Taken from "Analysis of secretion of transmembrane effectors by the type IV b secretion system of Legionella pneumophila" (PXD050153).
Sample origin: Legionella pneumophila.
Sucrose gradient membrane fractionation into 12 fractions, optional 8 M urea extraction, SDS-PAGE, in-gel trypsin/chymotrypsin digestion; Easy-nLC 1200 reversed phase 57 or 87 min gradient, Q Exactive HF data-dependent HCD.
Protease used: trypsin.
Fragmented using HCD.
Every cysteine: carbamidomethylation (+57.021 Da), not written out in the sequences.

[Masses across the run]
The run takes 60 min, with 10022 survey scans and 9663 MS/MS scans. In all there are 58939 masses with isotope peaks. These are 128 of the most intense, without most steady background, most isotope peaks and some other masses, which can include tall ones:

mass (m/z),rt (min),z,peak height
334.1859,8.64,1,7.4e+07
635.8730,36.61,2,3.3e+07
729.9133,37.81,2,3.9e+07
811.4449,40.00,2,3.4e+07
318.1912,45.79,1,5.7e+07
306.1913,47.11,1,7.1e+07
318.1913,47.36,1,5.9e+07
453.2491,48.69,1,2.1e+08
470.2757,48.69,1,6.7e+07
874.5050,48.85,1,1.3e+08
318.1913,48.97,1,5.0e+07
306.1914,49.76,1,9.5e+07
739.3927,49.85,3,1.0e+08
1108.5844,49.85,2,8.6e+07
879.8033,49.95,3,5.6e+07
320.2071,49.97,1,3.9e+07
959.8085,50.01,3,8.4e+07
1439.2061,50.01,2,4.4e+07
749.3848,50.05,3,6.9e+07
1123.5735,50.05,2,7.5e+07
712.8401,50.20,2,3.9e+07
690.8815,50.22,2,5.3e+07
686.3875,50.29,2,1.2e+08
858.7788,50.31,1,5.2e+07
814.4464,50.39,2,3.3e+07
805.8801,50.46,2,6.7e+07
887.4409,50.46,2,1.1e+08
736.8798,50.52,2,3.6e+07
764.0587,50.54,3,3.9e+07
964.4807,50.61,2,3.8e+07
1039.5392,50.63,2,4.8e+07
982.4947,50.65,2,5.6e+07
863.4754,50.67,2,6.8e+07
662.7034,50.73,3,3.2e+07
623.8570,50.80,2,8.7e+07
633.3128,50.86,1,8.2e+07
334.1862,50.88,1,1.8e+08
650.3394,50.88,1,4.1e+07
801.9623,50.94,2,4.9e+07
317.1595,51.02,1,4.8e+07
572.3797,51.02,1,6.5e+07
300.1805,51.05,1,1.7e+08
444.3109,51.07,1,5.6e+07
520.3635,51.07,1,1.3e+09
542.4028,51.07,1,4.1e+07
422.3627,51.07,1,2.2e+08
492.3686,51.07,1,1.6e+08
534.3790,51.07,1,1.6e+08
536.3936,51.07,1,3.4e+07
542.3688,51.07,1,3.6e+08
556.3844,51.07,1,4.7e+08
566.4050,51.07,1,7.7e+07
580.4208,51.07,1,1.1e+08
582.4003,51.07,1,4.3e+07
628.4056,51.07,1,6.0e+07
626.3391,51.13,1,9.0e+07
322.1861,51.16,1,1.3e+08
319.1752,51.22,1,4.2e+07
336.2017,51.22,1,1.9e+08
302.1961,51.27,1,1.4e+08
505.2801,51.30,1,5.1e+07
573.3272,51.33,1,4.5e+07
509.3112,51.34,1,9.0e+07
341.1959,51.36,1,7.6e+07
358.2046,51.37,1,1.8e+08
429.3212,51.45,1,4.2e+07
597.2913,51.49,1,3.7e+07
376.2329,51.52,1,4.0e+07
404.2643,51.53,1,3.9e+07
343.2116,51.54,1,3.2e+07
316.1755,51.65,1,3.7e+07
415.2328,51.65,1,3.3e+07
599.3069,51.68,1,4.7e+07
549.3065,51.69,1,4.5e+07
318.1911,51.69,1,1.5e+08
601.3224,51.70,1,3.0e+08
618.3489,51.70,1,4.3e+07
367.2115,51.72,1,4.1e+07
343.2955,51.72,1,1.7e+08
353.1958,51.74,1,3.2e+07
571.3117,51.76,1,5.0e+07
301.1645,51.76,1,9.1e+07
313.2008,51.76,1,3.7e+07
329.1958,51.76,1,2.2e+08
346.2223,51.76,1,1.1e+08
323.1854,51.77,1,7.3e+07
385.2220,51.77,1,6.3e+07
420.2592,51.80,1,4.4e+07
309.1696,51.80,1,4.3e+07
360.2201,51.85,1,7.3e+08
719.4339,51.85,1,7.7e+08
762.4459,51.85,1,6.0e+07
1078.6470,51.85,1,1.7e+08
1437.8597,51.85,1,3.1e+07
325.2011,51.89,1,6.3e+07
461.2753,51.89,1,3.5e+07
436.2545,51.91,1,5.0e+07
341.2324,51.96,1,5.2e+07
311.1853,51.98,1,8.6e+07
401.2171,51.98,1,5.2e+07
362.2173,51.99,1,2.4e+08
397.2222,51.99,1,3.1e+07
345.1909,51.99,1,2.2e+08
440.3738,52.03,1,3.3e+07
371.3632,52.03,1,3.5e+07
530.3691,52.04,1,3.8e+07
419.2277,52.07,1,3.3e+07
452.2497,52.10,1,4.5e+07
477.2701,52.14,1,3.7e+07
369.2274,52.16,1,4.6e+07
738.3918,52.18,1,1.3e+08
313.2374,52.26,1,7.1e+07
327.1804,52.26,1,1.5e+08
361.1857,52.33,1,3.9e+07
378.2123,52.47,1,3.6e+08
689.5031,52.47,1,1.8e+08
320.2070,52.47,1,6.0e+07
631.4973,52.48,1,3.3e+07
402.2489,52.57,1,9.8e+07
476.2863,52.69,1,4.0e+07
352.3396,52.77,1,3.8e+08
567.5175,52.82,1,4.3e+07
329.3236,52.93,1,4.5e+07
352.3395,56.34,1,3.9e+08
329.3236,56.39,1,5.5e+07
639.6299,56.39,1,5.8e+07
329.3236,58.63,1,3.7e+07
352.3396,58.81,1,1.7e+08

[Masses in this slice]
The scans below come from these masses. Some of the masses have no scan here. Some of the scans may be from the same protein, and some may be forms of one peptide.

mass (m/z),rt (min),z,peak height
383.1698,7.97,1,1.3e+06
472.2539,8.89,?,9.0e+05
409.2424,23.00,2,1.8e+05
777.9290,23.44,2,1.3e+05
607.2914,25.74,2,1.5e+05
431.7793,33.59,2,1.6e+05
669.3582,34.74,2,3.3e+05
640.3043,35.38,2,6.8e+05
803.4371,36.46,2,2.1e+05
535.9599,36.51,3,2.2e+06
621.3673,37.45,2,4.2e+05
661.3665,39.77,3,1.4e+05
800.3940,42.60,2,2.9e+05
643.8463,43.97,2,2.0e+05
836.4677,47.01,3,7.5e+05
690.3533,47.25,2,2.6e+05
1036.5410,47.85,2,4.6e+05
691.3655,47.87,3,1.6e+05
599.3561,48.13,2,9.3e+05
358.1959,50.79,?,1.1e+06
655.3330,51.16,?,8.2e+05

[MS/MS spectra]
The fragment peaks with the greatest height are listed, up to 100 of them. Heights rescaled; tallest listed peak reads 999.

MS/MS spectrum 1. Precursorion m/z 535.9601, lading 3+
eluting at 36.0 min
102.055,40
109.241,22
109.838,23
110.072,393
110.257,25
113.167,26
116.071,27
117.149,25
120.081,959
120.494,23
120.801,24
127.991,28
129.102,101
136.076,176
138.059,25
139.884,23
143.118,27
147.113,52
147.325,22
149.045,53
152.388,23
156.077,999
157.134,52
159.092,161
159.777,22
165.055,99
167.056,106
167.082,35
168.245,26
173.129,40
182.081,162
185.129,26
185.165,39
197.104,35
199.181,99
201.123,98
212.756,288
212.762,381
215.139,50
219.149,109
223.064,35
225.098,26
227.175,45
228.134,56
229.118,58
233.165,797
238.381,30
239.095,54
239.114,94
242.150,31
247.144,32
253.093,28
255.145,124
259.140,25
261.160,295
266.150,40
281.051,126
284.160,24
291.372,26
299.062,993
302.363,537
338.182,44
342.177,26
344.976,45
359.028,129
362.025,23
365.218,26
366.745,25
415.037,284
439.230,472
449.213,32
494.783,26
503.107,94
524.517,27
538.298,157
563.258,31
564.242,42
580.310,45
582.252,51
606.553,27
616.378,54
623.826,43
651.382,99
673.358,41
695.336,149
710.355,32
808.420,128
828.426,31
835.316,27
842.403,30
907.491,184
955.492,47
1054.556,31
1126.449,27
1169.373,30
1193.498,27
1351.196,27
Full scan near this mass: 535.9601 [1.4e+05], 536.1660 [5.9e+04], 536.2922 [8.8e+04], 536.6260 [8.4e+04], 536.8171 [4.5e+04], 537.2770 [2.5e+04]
Leading candidate: LFVEESHLIVPSVH
Confidence: 99%
Competing matches: nothing close
From: NADH-quinone oxidoreductase subunit C (nuoC, Q5ZRU0)
Identified fragments: y1+ 156.077 | y2+ 255.145 | y3+ 342.177 | y4+ 439.230 | y5+ 538.298 | y6+ 651.382 | y9++ 494.783 | y11++ 623.826 | y12++ 673.358 | b2+ 261.160 | b7+ 842.403 | b8+ 955.492 | a2+ 233.165 | int(SH-CO) 197.104 | int(LI-CO) 199.181 | int(VE-CO) 201.123 | int(FV-CO) 219.149 | int(SH) 225.098 | int(LI) 227.175 | int(VE) 229.118 | int(FV) 247.144 | int(VPS-H2O) 266.150 | int(VPS) 284.160 | int(SHL) 338.182 | immonium E 102.055 | immonium H 110.072 | immonium F 120.081

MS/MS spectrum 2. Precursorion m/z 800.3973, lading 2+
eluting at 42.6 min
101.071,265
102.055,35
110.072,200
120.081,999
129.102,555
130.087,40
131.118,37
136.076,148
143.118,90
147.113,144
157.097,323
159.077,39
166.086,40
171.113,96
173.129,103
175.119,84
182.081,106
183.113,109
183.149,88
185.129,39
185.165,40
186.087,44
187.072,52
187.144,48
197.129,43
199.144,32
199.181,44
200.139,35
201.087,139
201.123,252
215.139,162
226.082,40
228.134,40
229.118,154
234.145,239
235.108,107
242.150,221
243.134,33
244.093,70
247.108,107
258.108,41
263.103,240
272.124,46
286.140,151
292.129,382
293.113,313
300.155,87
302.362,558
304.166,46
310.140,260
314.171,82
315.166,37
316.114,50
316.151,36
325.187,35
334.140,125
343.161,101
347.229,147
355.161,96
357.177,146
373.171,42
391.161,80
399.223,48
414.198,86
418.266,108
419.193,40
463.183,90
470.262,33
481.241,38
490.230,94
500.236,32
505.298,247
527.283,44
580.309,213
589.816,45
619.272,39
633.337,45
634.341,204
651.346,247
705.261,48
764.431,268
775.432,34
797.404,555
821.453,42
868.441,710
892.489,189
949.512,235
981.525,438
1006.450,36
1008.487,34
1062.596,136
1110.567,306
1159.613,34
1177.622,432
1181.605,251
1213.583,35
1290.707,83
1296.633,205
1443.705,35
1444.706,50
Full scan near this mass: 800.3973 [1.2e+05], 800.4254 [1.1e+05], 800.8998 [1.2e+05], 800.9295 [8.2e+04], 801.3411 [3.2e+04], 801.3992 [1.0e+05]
Leading candidate: GVFDAELAYESALSK
Confidence: 99%
Competing matches: nothing close
From: Lpg1803 family Dot/Icm T4SS effector (JBJ86_07930, A0A133X5K9)
Identified fragments: y1+ 147.113 | y2+ 234.145 | y3+ 347.229 | y4+ 418.266 | y5+ 505.298 | y6+ 634.341 | y7+ 797.404 | y8+ 868.441 | y9+ 981.525 | y10+ 1110.567 | y11+ 1181.605 | y12+ 1296.633 | y13+ 1443.705 | b2+ 157.097 | b3+ 304.166 | b4+ 419.193 | b5+ 490.230 | b6+ 619.272 | y1-NH3+ 130.087 | a2+ 129.102 | int(SA) 159.077 | int(LS-CO) 173.129 | int(LS-H2O) 183.113 | int(LA) 185.129 | int(DA) 187.072 | int(AE) 201.087 | int(LS) 201.123 | int(EL-CO) 215.139 | int(AY) 235.108 | int(EL) 243.134 | int(FD) 263.103 | int(YE) 293.113 | int(AEL) 314.171 | int(DAE) 316.114 | int(FDA) 334.140 | int(FDAE) 463.183 | immonium E 102.055 | immonium F 120.081 | immonium Y 136.076 | y13+ isotope 1444.706

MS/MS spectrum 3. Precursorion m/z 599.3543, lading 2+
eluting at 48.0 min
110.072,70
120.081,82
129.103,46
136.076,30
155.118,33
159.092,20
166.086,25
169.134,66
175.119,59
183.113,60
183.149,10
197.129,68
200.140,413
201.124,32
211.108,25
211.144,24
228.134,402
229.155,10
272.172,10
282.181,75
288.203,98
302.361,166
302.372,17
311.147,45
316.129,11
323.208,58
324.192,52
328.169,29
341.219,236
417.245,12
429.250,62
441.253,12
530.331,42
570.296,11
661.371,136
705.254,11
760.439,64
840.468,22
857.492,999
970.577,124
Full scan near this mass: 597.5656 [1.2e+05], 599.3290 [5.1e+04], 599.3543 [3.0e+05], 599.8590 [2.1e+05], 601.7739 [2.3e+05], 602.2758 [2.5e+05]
Leading candidate: NLLPVMIELR
Confidence: 99%
Competing matches: nothing close
From: NADH-quinone oxidoreductase subunit C (nuoC, Q5ZRU0)
Identified fragments: y1+ 175.119 | y2+ 288.203 | y3+ 417.245 | y4+ 530.331 | y5+ 661.371 | y6+ 760.439 | y7+ 857.492 | y7++ 429.250 | y8+ 970.577 | b2+ 228.134 | b3+ 341.219 | y7-NH3+ 840.468 | b2-NH3+ 211.108 | b3-H2O+ 323.208 | b3-NH3+ 324.192 | a2+ 200.140 | int(PV-CO) 169.134 | int(LP-CO) 183.149 | int(PV) 197.129 | int(LP) 211.144 | int(PVM) 328.169 | int(LPVM) 441.253 | int(PVMIE) 570.296

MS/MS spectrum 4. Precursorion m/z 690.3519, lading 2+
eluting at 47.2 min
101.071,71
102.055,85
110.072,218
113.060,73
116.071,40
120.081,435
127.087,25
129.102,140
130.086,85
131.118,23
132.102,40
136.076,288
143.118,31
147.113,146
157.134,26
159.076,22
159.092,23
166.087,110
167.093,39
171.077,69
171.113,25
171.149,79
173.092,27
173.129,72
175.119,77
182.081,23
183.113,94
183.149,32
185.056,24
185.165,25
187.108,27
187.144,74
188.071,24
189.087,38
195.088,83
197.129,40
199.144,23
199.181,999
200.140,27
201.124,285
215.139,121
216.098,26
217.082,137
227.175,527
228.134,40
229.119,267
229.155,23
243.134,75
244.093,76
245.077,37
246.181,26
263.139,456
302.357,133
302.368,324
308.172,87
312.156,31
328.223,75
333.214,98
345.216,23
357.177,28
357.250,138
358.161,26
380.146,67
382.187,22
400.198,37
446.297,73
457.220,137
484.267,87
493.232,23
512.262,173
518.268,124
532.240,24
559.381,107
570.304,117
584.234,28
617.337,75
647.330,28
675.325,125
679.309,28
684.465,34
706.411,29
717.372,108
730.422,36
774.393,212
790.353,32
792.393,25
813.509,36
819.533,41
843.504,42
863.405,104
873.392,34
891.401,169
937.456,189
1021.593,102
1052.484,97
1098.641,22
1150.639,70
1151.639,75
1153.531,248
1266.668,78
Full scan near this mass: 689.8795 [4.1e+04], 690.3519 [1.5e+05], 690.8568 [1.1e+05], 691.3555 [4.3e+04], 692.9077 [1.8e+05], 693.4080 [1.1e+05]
Leading candidate: LLTDYGFIGHPF
Confidence: 99%
Competing matches: nothing close
From: NADH-quinone oxidoreductase subunit C (nuoC, Q5ZRU0)
Identified fragments: y1+ 166.087 | y2+ 263.139 | y3+ 400.198 | y4+ 457.220 | y5+ 570.304 | y6+ 717.372 | y7+ 774.393 | y8+ 937.456 | y9+ 1052.484 | y10+ 1153.531 | b2+ 227.175 | b3+ 328.223 | y3-H2O+ 382.187 | b7-H2O+ 792.393 | a2+ 199.181 | int(IG-CO) 143.118 | int(GH-CO) 167.093 | int(IG) 171.113 | int(LT-CO) 187.144 | int(TD-CO) 189.087 | int(GH) 195.088 | int(LT-H2O) 197.129 | int(LT) 215.139 | int(TD) 217.082 | int(IGH) 308.172 | int(TDY) 380.146 | int(LTDY) 493.232 | immonium H 110.072 | immonium F 120.081 | immonium Y 136.076

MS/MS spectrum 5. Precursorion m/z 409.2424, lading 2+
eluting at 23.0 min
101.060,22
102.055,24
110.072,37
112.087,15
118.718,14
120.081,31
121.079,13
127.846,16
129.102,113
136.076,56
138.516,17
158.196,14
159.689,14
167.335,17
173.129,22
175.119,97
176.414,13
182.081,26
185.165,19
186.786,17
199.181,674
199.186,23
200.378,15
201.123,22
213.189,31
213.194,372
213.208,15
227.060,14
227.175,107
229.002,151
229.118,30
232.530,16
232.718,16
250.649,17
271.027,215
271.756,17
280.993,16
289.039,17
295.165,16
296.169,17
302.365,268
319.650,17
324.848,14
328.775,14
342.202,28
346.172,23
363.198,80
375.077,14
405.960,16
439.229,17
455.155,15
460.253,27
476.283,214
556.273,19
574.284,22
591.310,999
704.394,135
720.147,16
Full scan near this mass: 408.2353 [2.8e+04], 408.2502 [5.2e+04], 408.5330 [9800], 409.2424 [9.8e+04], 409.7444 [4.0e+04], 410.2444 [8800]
Leading candidate: LIDLSTR
Confidence: 98%
Competing matches: nothing close
From: Small ribosomal subunit protein uS10 (rpsJ, Q5ZYP4)
Identified fragments: y1+ 175.119 | y3+ 363.198 | y4+ 476.283 | y5+ 591.310 | y6+ 704.394 | b2+ 227.175 | b3+ 342.202 | y3-NH3+ 346.172 | y5-NH3+ 574.284 | a2+ 199.181 | int(LS-CO) 173.129 | int(LS) 201.123 | int(ID) 229.118 | immonium R-NH3 112.087

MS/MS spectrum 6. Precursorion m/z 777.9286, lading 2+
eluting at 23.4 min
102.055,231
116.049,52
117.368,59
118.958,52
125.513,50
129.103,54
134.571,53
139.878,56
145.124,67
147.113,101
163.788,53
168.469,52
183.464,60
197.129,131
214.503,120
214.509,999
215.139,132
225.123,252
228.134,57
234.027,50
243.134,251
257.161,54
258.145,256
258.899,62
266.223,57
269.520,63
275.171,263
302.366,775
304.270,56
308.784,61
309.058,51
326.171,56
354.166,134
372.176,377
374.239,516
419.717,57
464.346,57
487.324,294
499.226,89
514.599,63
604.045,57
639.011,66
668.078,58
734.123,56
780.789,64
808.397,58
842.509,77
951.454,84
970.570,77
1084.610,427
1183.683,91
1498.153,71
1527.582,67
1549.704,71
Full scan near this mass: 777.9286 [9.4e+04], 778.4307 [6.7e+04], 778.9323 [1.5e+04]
Leading candidate: ELEVNQQQVIVQK
Confidence: 99%
Competing matches: nothing close
From: HlyD family secretion protein (yibH_2, A0A129DT60)
Identified fragments: y1+ 147.113 | y2+ 275.171 | y3+ 374.239 | y4+ 487.324 | y7+ 842.509 | y8+ 970.570 | y9+ 1084.610 | y10+ 1183.683 | b2+ 243.134 | b3+ 372.176 | y1-H2O+ 129.103 | y2-H2O+ 257.161 | y2-NH3+ 258.145 | b2-H2O+ 225.123 | b3-H2O+ 354.166 | b8-H2O+ 951.454 | a1+ 102.055 | a2+ 215.139 | int(QV) 228.134 | int(NQQQ) 499.226

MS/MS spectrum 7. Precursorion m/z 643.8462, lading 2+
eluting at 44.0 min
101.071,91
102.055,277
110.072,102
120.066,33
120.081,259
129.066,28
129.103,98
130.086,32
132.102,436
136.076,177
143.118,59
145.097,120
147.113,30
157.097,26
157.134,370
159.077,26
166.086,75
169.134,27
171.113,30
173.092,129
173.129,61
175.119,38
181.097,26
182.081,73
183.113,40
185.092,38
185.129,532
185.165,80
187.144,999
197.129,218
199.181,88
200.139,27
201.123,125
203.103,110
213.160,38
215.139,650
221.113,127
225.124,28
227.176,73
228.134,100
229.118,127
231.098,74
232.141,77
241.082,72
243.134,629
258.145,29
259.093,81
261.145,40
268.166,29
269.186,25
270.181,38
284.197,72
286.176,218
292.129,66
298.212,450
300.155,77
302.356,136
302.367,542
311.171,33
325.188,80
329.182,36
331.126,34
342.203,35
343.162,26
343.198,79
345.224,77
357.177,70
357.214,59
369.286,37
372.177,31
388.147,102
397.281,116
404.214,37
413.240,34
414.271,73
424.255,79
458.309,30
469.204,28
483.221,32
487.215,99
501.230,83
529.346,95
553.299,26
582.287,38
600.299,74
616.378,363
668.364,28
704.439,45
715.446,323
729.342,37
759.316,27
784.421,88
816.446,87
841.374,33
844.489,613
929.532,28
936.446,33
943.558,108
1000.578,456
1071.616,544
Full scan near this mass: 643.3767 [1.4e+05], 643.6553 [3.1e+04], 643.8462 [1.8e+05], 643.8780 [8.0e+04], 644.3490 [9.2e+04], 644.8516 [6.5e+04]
Leading candidate: no confident match

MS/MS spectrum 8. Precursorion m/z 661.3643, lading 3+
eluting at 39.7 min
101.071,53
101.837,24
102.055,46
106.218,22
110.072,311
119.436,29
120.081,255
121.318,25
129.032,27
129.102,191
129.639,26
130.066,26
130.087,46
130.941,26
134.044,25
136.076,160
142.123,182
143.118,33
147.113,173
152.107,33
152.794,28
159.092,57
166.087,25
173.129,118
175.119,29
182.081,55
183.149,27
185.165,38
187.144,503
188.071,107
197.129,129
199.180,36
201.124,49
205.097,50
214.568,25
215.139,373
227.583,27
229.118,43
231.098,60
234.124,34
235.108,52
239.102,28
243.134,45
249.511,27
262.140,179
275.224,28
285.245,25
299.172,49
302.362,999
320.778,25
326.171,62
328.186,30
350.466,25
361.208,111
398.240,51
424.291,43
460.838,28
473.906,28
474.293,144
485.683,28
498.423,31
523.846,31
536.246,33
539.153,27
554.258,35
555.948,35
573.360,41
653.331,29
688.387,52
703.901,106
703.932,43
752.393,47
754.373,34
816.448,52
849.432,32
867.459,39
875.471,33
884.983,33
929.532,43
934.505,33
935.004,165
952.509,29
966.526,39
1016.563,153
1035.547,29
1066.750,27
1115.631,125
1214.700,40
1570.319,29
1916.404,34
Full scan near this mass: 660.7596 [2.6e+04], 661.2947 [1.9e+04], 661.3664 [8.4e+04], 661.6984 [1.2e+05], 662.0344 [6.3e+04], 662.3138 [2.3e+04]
Leading candidate: ITELSSHVVSLQDVLVDK
Confidence: 99%
Competing matches: nothing close
From: DNA recombination protein RmuC (C3928_05485, A0A2S6F228)
Identified fragments: y1+ 147.113 | y2+ 262.140 | y3+ 361.208 | y4+ 474.293 | y5+ 573.360 | y6+ 688.387 | y7+ 816.448 | y8+ 929.532 | y9+ 1016.563 | y10+ 1115.631 | y11+ 1214.700 | y17++ 935.004 | b2+ 215.139 | b8+ 867.459 | b9+ 966.526 | y1-H2O+ 129.102 | y1-NH3+ 130.087 | y16-H2O++ 875.471 | b2-H2O+ 197.129 | b3-H2O+ 326.171 | b10-H2O+ 1035.547 | a2+ 187.144 | int(LS-CO) 173.129 | int(LS) 201.124 | int(TE) 231.098 | int(EL) 243.134 | int(DVL) 328.186 | immonium Q 101.071 | immonium E 102.055 | immonium H 110.072

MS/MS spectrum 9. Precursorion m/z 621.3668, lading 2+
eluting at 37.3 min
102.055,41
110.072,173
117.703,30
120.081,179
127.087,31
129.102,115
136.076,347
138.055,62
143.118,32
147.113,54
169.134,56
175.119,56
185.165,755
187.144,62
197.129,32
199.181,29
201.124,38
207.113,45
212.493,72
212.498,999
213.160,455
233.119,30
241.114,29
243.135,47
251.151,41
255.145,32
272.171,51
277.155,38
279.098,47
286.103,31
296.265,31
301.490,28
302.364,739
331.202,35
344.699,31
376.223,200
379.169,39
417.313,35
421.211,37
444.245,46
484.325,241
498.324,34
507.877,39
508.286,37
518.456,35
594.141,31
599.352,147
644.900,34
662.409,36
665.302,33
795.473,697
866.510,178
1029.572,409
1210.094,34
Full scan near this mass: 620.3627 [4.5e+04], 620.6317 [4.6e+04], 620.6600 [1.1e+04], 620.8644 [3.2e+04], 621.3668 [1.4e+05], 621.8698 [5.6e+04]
Leading candidate: VIYAPVDIVPR
Confidence: 99%
Competing matches: nothing close
From: NADH-quinone oxidoreductase subunit C (nuoC, Q5ZRU0)
Identified fragments: y1+ 175.119 | y2+ 272.171 | y4+ 484.325 | y5+ 599.352 | y7+ 795.473 | y8+ 866.510 | y9+ 1029.572 | b2+ 213.160 | b3+ 376.223 | y2-NH3+ 255.145 | a2+ 185.165 | int(PV-CO) 169.134 | int(PV) 197.129 | int(IY) 277.155 | immonium Y 136.076

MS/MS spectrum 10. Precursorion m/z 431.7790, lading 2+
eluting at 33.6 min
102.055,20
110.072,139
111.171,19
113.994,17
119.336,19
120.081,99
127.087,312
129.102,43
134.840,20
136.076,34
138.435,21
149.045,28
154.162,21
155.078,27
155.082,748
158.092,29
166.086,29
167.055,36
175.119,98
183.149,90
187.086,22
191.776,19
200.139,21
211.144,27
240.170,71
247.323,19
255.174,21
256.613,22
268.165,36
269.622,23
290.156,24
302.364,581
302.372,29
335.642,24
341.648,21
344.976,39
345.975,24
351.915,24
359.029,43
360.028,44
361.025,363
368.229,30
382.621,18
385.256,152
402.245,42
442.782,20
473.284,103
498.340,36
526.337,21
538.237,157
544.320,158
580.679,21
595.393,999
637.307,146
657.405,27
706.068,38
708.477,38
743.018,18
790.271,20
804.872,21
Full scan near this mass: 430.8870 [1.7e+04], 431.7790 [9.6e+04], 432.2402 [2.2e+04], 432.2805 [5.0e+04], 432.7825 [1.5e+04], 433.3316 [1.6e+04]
Leading candidate: GPIPLPIR
Confidence: 99%
Competing matches: nothing close
From: Small ribosomal subunit protein uS10 (rpsJ, Q5ZYP4)
Identified fragments: y1+ 175.119 | y3+ 385.256 | y4+ 498.340 | y5+ 595.393 | y6+ 708.477 | b2+ 155.082 | b3+ 268.165 | y1-NH3+ 158.092 | y3-NH3+ 368.229 | a2+ 127.087 | a3+ 240.170 | int(PI-CO) 183.149 | int(PI) 211.144
Further peaks fit a co-eluting peptide: RHDEVIAAGGLR/3 at m/z 431.91, with y4+ 402.245 | y5+ 473.284 | b4+ 538.237 | y6+ 544.320 | b5+ 637.307 | y7+ 657.405

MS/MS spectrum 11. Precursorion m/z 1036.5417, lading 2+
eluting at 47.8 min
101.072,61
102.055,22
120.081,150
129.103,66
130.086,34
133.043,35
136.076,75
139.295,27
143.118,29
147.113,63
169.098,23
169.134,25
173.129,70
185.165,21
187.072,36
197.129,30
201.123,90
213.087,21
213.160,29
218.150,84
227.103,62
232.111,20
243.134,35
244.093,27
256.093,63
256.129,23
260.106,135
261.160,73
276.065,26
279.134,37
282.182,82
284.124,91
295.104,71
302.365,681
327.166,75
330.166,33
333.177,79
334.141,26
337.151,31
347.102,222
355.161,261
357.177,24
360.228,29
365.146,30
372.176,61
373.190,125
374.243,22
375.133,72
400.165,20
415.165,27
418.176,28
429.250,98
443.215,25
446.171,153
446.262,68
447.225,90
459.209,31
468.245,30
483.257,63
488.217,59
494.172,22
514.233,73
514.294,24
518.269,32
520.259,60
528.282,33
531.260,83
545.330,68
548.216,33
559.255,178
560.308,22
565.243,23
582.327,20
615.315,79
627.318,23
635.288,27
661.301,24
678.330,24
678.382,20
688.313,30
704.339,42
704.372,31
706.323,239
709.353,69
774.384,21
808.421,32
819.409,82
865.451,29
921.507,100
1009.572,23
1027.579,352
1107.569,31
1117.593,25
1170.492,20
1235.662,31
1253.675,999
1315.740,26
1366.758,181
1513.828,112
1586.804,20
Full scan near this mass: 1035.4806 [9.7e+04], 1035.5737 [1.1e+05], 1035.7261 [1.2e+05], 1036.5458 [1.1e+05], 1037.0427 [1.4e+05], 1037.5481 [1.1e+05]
Leading candidate: ADCVLFLPEPTGNIVIDAK
Confidence: 99%
Competing matches: nothing close
From: DNA recombination protein RmuC (C3928_05485, A0A2S6F228)
Identified fragments: y1+ 147.113 | y2+ 218.150 | y3+ 333.177 | y4+ 446.262 | y5+ 545.330 | y10+ 1027.579 | y10++ 514.294 | y12+ 1253.675 | y13+ 1366.758 | y14+ 1513.828 | b2+ 187.072 | b3+ 347.102 | b4+ 446.171 | b5+ 559.255 | b6+ 706.323 | b7+ 819.409 | y1-H2O+ 129.103 | y1-NH3+ 130.086 | y2-NH3+ 201.123 | y10-H2O+ 1009.572 | y12-H2O+ 1235.662 | b6-H2O+ 688.313 | a4+ 418.176 | a5+ 531.260 | a6+ 678.330 | int(VL-CO) 185.165 | int(VL) 213.160 | int(PE) 227.103 | int(CV-CO) 232.111 | int(PTG) 256.129 | int(CV) 260.106 | int(LF) 261.160 | int(DC) 276.065 | int(VLF) 360.228 | int(CVL) 373.190 | int(LFL) 374.243 | int(DCV) 375.133 | int(PTGNI) 483.257 | int(DCVL) 488.217 | int(CVLF) 520.259 | int(PTGNIV) 582.327 | immonium E 102.055 | immonium F 120.081 | immonium C(cam) 133.043

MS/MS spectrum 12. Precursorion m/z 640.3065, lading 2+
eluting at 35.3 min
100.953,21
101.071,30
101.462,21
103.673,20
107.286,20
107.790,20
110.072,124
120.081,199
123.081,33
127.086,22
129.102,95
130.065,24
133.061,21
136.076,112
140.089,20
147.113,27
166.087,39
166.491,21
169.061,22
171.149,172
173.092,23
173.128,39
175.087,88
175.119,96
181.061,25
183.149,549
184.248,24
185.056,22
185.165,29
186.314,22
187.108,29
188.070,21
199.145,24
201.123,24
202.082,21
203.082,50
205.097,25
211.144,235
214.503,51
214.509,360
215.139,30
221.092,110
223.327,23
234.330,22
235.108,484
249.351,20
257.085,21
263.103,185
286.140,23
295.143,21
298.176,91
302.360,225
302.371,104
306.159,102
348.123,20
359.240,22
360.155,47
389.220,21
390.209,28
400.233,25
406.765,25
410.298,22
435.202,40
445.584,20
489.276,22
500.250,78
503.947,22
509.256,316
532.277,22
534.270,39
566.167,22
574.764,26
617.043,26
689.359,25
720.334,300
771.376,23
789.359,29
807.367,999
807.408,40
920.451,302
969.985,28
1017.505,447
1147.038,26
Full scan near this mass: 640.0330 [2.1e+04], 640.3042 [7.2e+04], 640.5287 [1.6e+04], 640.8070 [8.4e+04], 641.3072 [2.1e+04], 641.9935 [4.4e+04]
Leading candidate: DFPLSGEVEMR
Confidence: 99%
Competing matches: nothing close
From: NADH-quinone oxidoreductase subunit C (nuoC, Q5ZRU0)
Identified fragments: y1+ 175.119 | y2+ 306.159 | y3+ 435.202 | y4+ 534.270 | y6+ 720.334 | y7+ 807.367 | y8+ 920.451 | y9+ 1017.505 | y9++ 509.256 | b2+ 263.103 | b3+ 360.155 | y7-H2O+ 789.359 | y9-H2O++ 500.250 | a2+ 235.108 | int(LS-CO) 173.128 | int(PL-CO) 183.149 | int(LS) 201.123 | int(PL) 211.144 | int(GEV) 286.140 | int(PLS) 298.176 | immonium F 120.081

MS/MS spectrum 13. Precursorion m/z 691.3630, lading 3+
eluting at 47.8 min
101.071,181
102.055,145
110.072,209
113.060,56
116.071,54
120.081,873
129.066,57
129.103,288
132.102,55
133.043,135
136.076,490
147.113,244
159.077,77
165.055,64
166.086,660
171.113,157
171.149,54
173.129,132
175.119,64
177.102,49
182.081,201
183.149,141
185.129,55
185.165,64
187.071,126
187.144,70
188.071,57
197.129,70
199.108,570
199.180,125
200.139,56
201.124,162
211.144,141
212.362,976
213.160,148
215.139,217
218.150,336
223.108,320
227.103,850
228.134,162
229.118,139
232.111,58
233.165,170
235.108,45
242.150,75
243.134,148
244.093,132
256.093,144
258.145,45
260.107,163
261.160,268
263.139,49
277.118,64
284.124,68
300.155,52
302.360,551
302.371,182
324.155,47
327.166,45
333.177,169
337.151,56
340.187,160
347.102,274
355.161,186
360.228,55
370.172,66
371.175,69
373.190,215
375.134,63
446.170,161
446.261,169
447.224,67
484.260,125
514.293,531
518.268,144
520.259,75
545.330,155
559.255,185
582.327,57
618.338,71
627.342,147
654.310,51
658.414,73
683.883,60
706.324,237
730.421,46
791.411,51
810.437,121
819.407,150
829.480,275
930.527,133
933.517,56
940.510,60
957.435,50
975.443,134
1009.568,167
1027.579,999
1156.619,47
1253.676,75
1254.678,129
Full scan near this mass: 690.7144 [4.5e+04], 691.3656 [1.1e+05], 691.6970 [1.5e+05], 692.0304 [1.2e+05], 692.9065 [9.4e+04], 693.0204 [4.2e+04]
The same neutral mass as scan 11, at another charge and at about the same time. The peaks in common include that scan's y1+, y2+, y3+, y4+, y5+, y10+, y10++ and y12+.
Leading candidate: ADCVLFLPEPTGNIVIDAK
Confidence: 99%
Competing matches: nothing close
From: DNA recombination protein RmuC (C3928_05485, A0A2S6F228)
Identified fragments: y1+ 147.113 | y2+ 218.150 | y3+ 333.177 | y4+ 446.261 | y5+ 545.330 | y6+ 658.414 | y8+ 829.480 | y9+ 930.527 | y10+ 1027.579 | y10++ 514.293 | y11+ 1156.619 | y12+ 1253.676 | y12++ 627.342 | y13++ 683.883 | b2+ 187.071 | b3+ 347.102 | b4+ 446.170 | b5+ 559.255 | b6+ 706.324 | b7+ 819.407 | y1-H2O+ 129.103 | y2-H2O+ 200.139 | y2-NH3+ 201.124 | y10-H2O+ 1009.568 | y12-H2O++ 618.338 | a2+ 159.077 | a7+ 791.411 | int(IDA) 300.155 | int(PEP) 324.155 | int(LPE) 340.187 | int(VLF) 360.228 | int(PTGN) 370.172 | int(CVL) 373.190 | int(DCV) 375.134 | int(CVLF) 520.259 | int(PTGNIV) 582.327 | immonium E 102.055 | immonium F 120.081 | immonium C(cam) 133.043

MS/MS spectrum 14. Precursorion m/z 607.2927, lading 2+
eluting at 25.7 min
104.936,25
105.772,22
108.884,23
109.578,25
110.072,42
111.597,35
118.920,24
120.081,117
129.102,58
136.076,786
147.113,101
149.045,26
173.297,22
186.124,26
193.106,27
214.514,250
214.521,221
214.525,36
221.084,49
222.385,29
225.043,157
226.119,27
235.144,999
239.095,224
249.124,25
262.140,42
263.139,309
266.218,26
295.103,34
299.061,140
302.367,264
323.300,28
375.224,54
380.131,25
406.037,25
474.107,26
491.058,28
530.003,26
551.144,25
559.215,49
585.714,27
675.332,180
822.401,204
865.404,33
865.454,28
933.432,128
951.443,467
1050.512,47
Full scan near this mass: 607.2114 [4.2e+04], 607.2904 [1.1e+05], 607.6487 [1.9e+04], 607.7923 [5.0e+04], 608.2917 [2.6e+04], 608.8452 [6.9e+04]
Leading candidate: YVEFGNEIDK
Confidence: 99%
Competing matches: nothing close
From: Lpg1803 family Dot/Icm T4SS effector (JBJ86_07930, A0A133X5K9)
Identified fragments: y1+ 147.113 | y2+ 262.140 | y3+ 375.224 | y6+ 675.332 | y7+ 822.401 | y8+ 951.443 | y9+ 1050.512 | b2+ 263.139 | y1-H2O+ 129.102 | y8-H2O+ 933.432 | a2+ 235.144 | immonium F 120.081 | immonium Y 136.076

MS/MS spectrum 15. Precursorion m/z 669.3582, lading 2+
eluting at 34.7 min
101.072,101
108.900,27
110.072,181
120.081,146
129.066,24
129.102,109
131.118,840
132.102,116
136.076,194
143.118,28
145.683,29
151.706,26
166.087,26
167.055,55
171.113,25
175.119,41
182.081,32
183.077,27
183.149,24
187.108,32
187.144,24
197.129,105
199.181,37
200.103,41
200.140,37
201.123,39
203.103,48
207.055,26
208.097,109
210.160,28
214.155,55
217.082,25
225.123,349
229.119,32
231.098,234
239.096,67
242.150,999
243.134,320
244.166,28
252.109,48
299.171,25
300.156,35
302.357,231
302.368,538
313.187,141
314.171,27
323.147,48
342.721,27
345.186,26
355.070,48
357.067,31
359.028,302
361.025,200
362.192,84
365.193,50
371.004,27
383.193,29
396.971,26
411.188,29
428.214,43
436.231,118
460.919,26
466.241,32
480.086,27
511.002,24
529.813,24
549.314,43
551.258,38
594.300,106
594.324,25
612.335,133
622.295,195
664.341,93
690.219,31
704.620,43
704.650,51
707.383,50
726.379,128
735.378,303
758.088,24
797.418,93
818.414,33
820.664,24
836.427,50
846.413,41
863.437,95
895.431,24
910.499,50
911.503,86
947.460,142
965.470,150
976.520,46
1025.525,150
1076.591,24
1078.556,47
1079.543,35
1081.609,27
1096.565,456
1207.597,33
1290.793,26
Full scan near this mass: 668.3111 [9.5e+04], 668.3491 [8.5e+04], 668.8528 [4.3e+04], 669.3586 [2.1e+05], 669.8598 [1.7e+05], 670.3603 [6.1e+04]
Leading candidate: LQADLANHITEL
Confidence: 99%
Competing matches: nothing close
From: NADH-quinone oxidoreductase subunit C (nuoC, Q5ZRU0)
Identified fragments: y1+ 132.102 | y3+ 362.192 | y7+ 797.418 | y8+ 910.499 | y9+ 1025.525 | y10+ 1096.565 | b2+ 242.150 | b3+ 313.187 | b4+ 428.214 | b6+ 612.335 | b7+ 726.379 | b8+ 863.437 | b9+ 976.520 | y2-H2O+ 243.134 | y10-H2O+ 1078.556 | y10-NH3+ 1079.543 | y11-NH3+ 1207.597 | b2-NH3+ 225.123 | b4-NH3+ 411.188 | b6-H2O+ 594.324 | b8-NH3+ 846.413 | a2+ 214.155 | int(LAN) 299.171 | int(ADL) 300.156 | int(ANH) 323.147 | int(NHI) 365.193 | int(LANH) 436.231 | int(NHIT) 466.241 | immonium Q 101.072 | immonium H 110.072

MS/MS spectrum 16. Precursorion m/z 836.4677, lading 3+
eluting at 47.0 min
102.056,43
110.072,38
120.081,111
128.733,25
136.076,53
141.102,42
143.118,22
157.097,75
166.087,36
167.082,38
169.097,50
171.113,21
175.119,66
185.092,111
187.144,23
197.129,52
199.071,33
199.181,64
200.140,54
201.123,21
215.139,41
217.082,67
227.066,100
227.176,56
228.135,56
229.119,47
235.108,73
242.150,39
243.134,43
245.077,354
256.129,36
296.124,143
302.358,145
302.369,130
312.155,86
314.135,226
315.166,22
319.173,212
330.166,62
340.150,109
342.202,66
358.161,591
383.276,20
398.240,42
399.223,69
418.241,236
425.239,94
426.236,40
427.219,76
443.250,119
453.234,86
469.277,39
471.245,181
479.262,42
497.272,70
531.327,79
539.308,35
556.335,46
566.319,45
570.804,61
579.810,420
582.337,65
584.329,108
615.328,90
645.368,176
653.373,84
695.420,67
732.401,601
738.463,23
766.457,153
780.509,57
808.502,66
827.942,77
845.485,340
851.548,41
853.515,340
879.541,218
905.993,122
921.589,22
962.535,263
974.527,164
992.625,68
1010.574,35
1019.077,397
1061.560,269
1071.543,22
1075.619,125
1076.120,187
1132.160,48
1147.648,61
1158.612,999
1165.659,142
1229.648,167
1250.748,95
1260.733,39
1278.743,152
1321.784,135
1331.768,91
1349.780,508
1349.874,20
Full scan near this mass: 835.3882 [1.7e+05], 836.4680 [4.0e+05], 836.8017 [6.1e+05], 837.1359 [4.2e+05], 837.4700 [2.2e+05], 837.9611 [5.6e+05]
Leading candidate: EDLILLRPGTGIAPSEISNIVGSR
Confidence: 99%
Competing matches: nothing close
From: N,N'-diacetyllegionaminic acid synthase (neuB, Q5ZXH9)
Identified fragments: y1+ 175.119 | y3+ 319.173 | y4+ 418.241 | y5+ 531.327 | y6+ 645.368 | y7+ 732.401 | y8+ 845.485 | y9+ 974.527 | y10+ 1061.560 | y11+ 1158.612 | y11++ 579.810 | y12+ 1229.648 | y12++ 615.328 | y17++ 827.942 | y18++ 905.993 | y19++ 962.535 | y20++ 1019.077 | y21++ 1075.619 | y22++ 1132.160 | b2+ 245.077 | b3+ 358.161 | b4+ 471.245 | b5+ 584.329 | b7+ 853.515 | b11+ 1165.659 | b12+ 1278.743 | b13+ 1349.780 | y11-H2O++ 570.804 | b2-H2O+ 227.066 | b3-H2O+ 340.150 | b4-H2O+ 453.234 | b5-H2O+ 566.319 | b11-H2O+ 1147.648 | b12-H2O+ 1260.733 | b13-H2O+ 1331.768 | a1+ 102.056 | a2+ 217.082 | a3+ 330.166 | a4+ 443.250 | a5+ 556.335 | a12+ 1250.748 | a13+ 1321.784 | int(AP-CO) 141.102 | int(GI-CO) 143.118 | int(VG) 157.097 | int(PS-H2O) 167.082 | int(AP) 169.097 | int(GI) 171.113 | int(PS) 185.092 | int(LI-CO) 199.181 | int(NI-CO) 200.140 | int(IS) 201.123 | int(EI-CO) 215.139 | int(LI) 227.176 | int(NI) 228.135 | int(DL) 229.119 | int(GIA) 242.150 | int(EI) 243.134 | int(PGT) 256.129 | int(PSE-H2O) 296.124 | int(PSE) 314.135 | int(ISN) 315.166 | int(DLI) 342.202 | int(LLR) 383.276 | int(PGTGI) 426.236 | int(PSEI) 427.219 | int(PGTGIA) 497.272 | y21++ isotope 1076.120

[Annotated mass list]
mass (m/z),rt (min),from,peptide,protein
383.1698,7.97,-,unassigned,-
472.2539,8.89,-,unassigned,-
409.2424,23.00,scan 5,LIDLSTR,rpsJ
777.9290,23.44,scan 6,ELEVNQQQVIVQK,HlyD family secretion protein (A0A129DT60)
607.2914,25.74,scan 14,YVEFGNEIDK,Lpg1803 family Dot/Icm T4SS effector (A0A133X5K9)
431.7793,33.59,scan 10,GPIPLPIR,rpsJ
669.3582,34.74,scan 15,LQADLANHITEL,nuoC
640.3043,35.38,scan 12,DFPLSGEVEMR,nuoC
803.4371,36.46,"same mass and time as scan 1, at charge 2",LFVEESHLIVPSVH,nuoC
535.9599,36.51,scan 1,LFVEESHLIVPSVH,nuoC
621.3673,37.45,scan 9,VIYAPVDIVPR,nuoC
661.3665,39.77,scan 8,ITELSSHVVSLQDVLVDK,DNA recombination protein RmuC (A0A2S6F228)
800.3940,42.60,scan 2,GVFDAELAYESALSK,Lpg1803 family Dot/Icm T4SS effector (A0A133X5K9)
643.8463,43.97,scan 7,unassigned,-
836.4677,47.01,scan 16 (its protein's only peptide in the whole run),EDLILLRPGTGIAPSEISNIVGSR,neuB (rests on one peptide)
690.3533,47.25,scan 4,LLTDYGFIGHPF,nuoC
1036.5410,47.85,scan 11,ADCVLFLPEPTGNIVIDAK,DNA recombination protein RmuC (A0A2S6F228)
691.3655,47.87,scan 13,ADCVLFLPEPTGNIVIDAK,DNA recombination protein RmuC (A0A2S6F228)
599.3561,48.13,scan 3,NLLPVMIELR,nuoC
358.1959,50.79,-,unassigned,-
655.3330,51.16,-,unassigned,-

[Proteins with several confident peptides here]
- Scans 1, 3, 4, 9, 12 and 15: 6 peptides of NADH-quinone oxidoreductase subunit C (nuoC, Q5ZRU0). These scans cover residues 11-22, 37-46, 120-133, 163-174, 177-187 and 195-205 of its 227 residues.
- Scans 2 and 14: 2 peptides of Lpg1803 family Dot/Icm T4SS effector (JBJ86_07930, A0A133X5K9). These scans cover residues 185-194 and 209-223 of its 311 residues.
- Scans 5 and 10: 2 peptides of Small ribosomal subunit protein uS10 (rpsJ, Q5ZYP4). These scans cover residues 18-24 and 39-46 of its 105 residues.
- Scans 8, 11 and 13: 2 peptides of DNA recombination protein RmuC (C3928_05485, A0A2S6F228). These scans cover residues 166-183 and 219-237 of its 420 residues.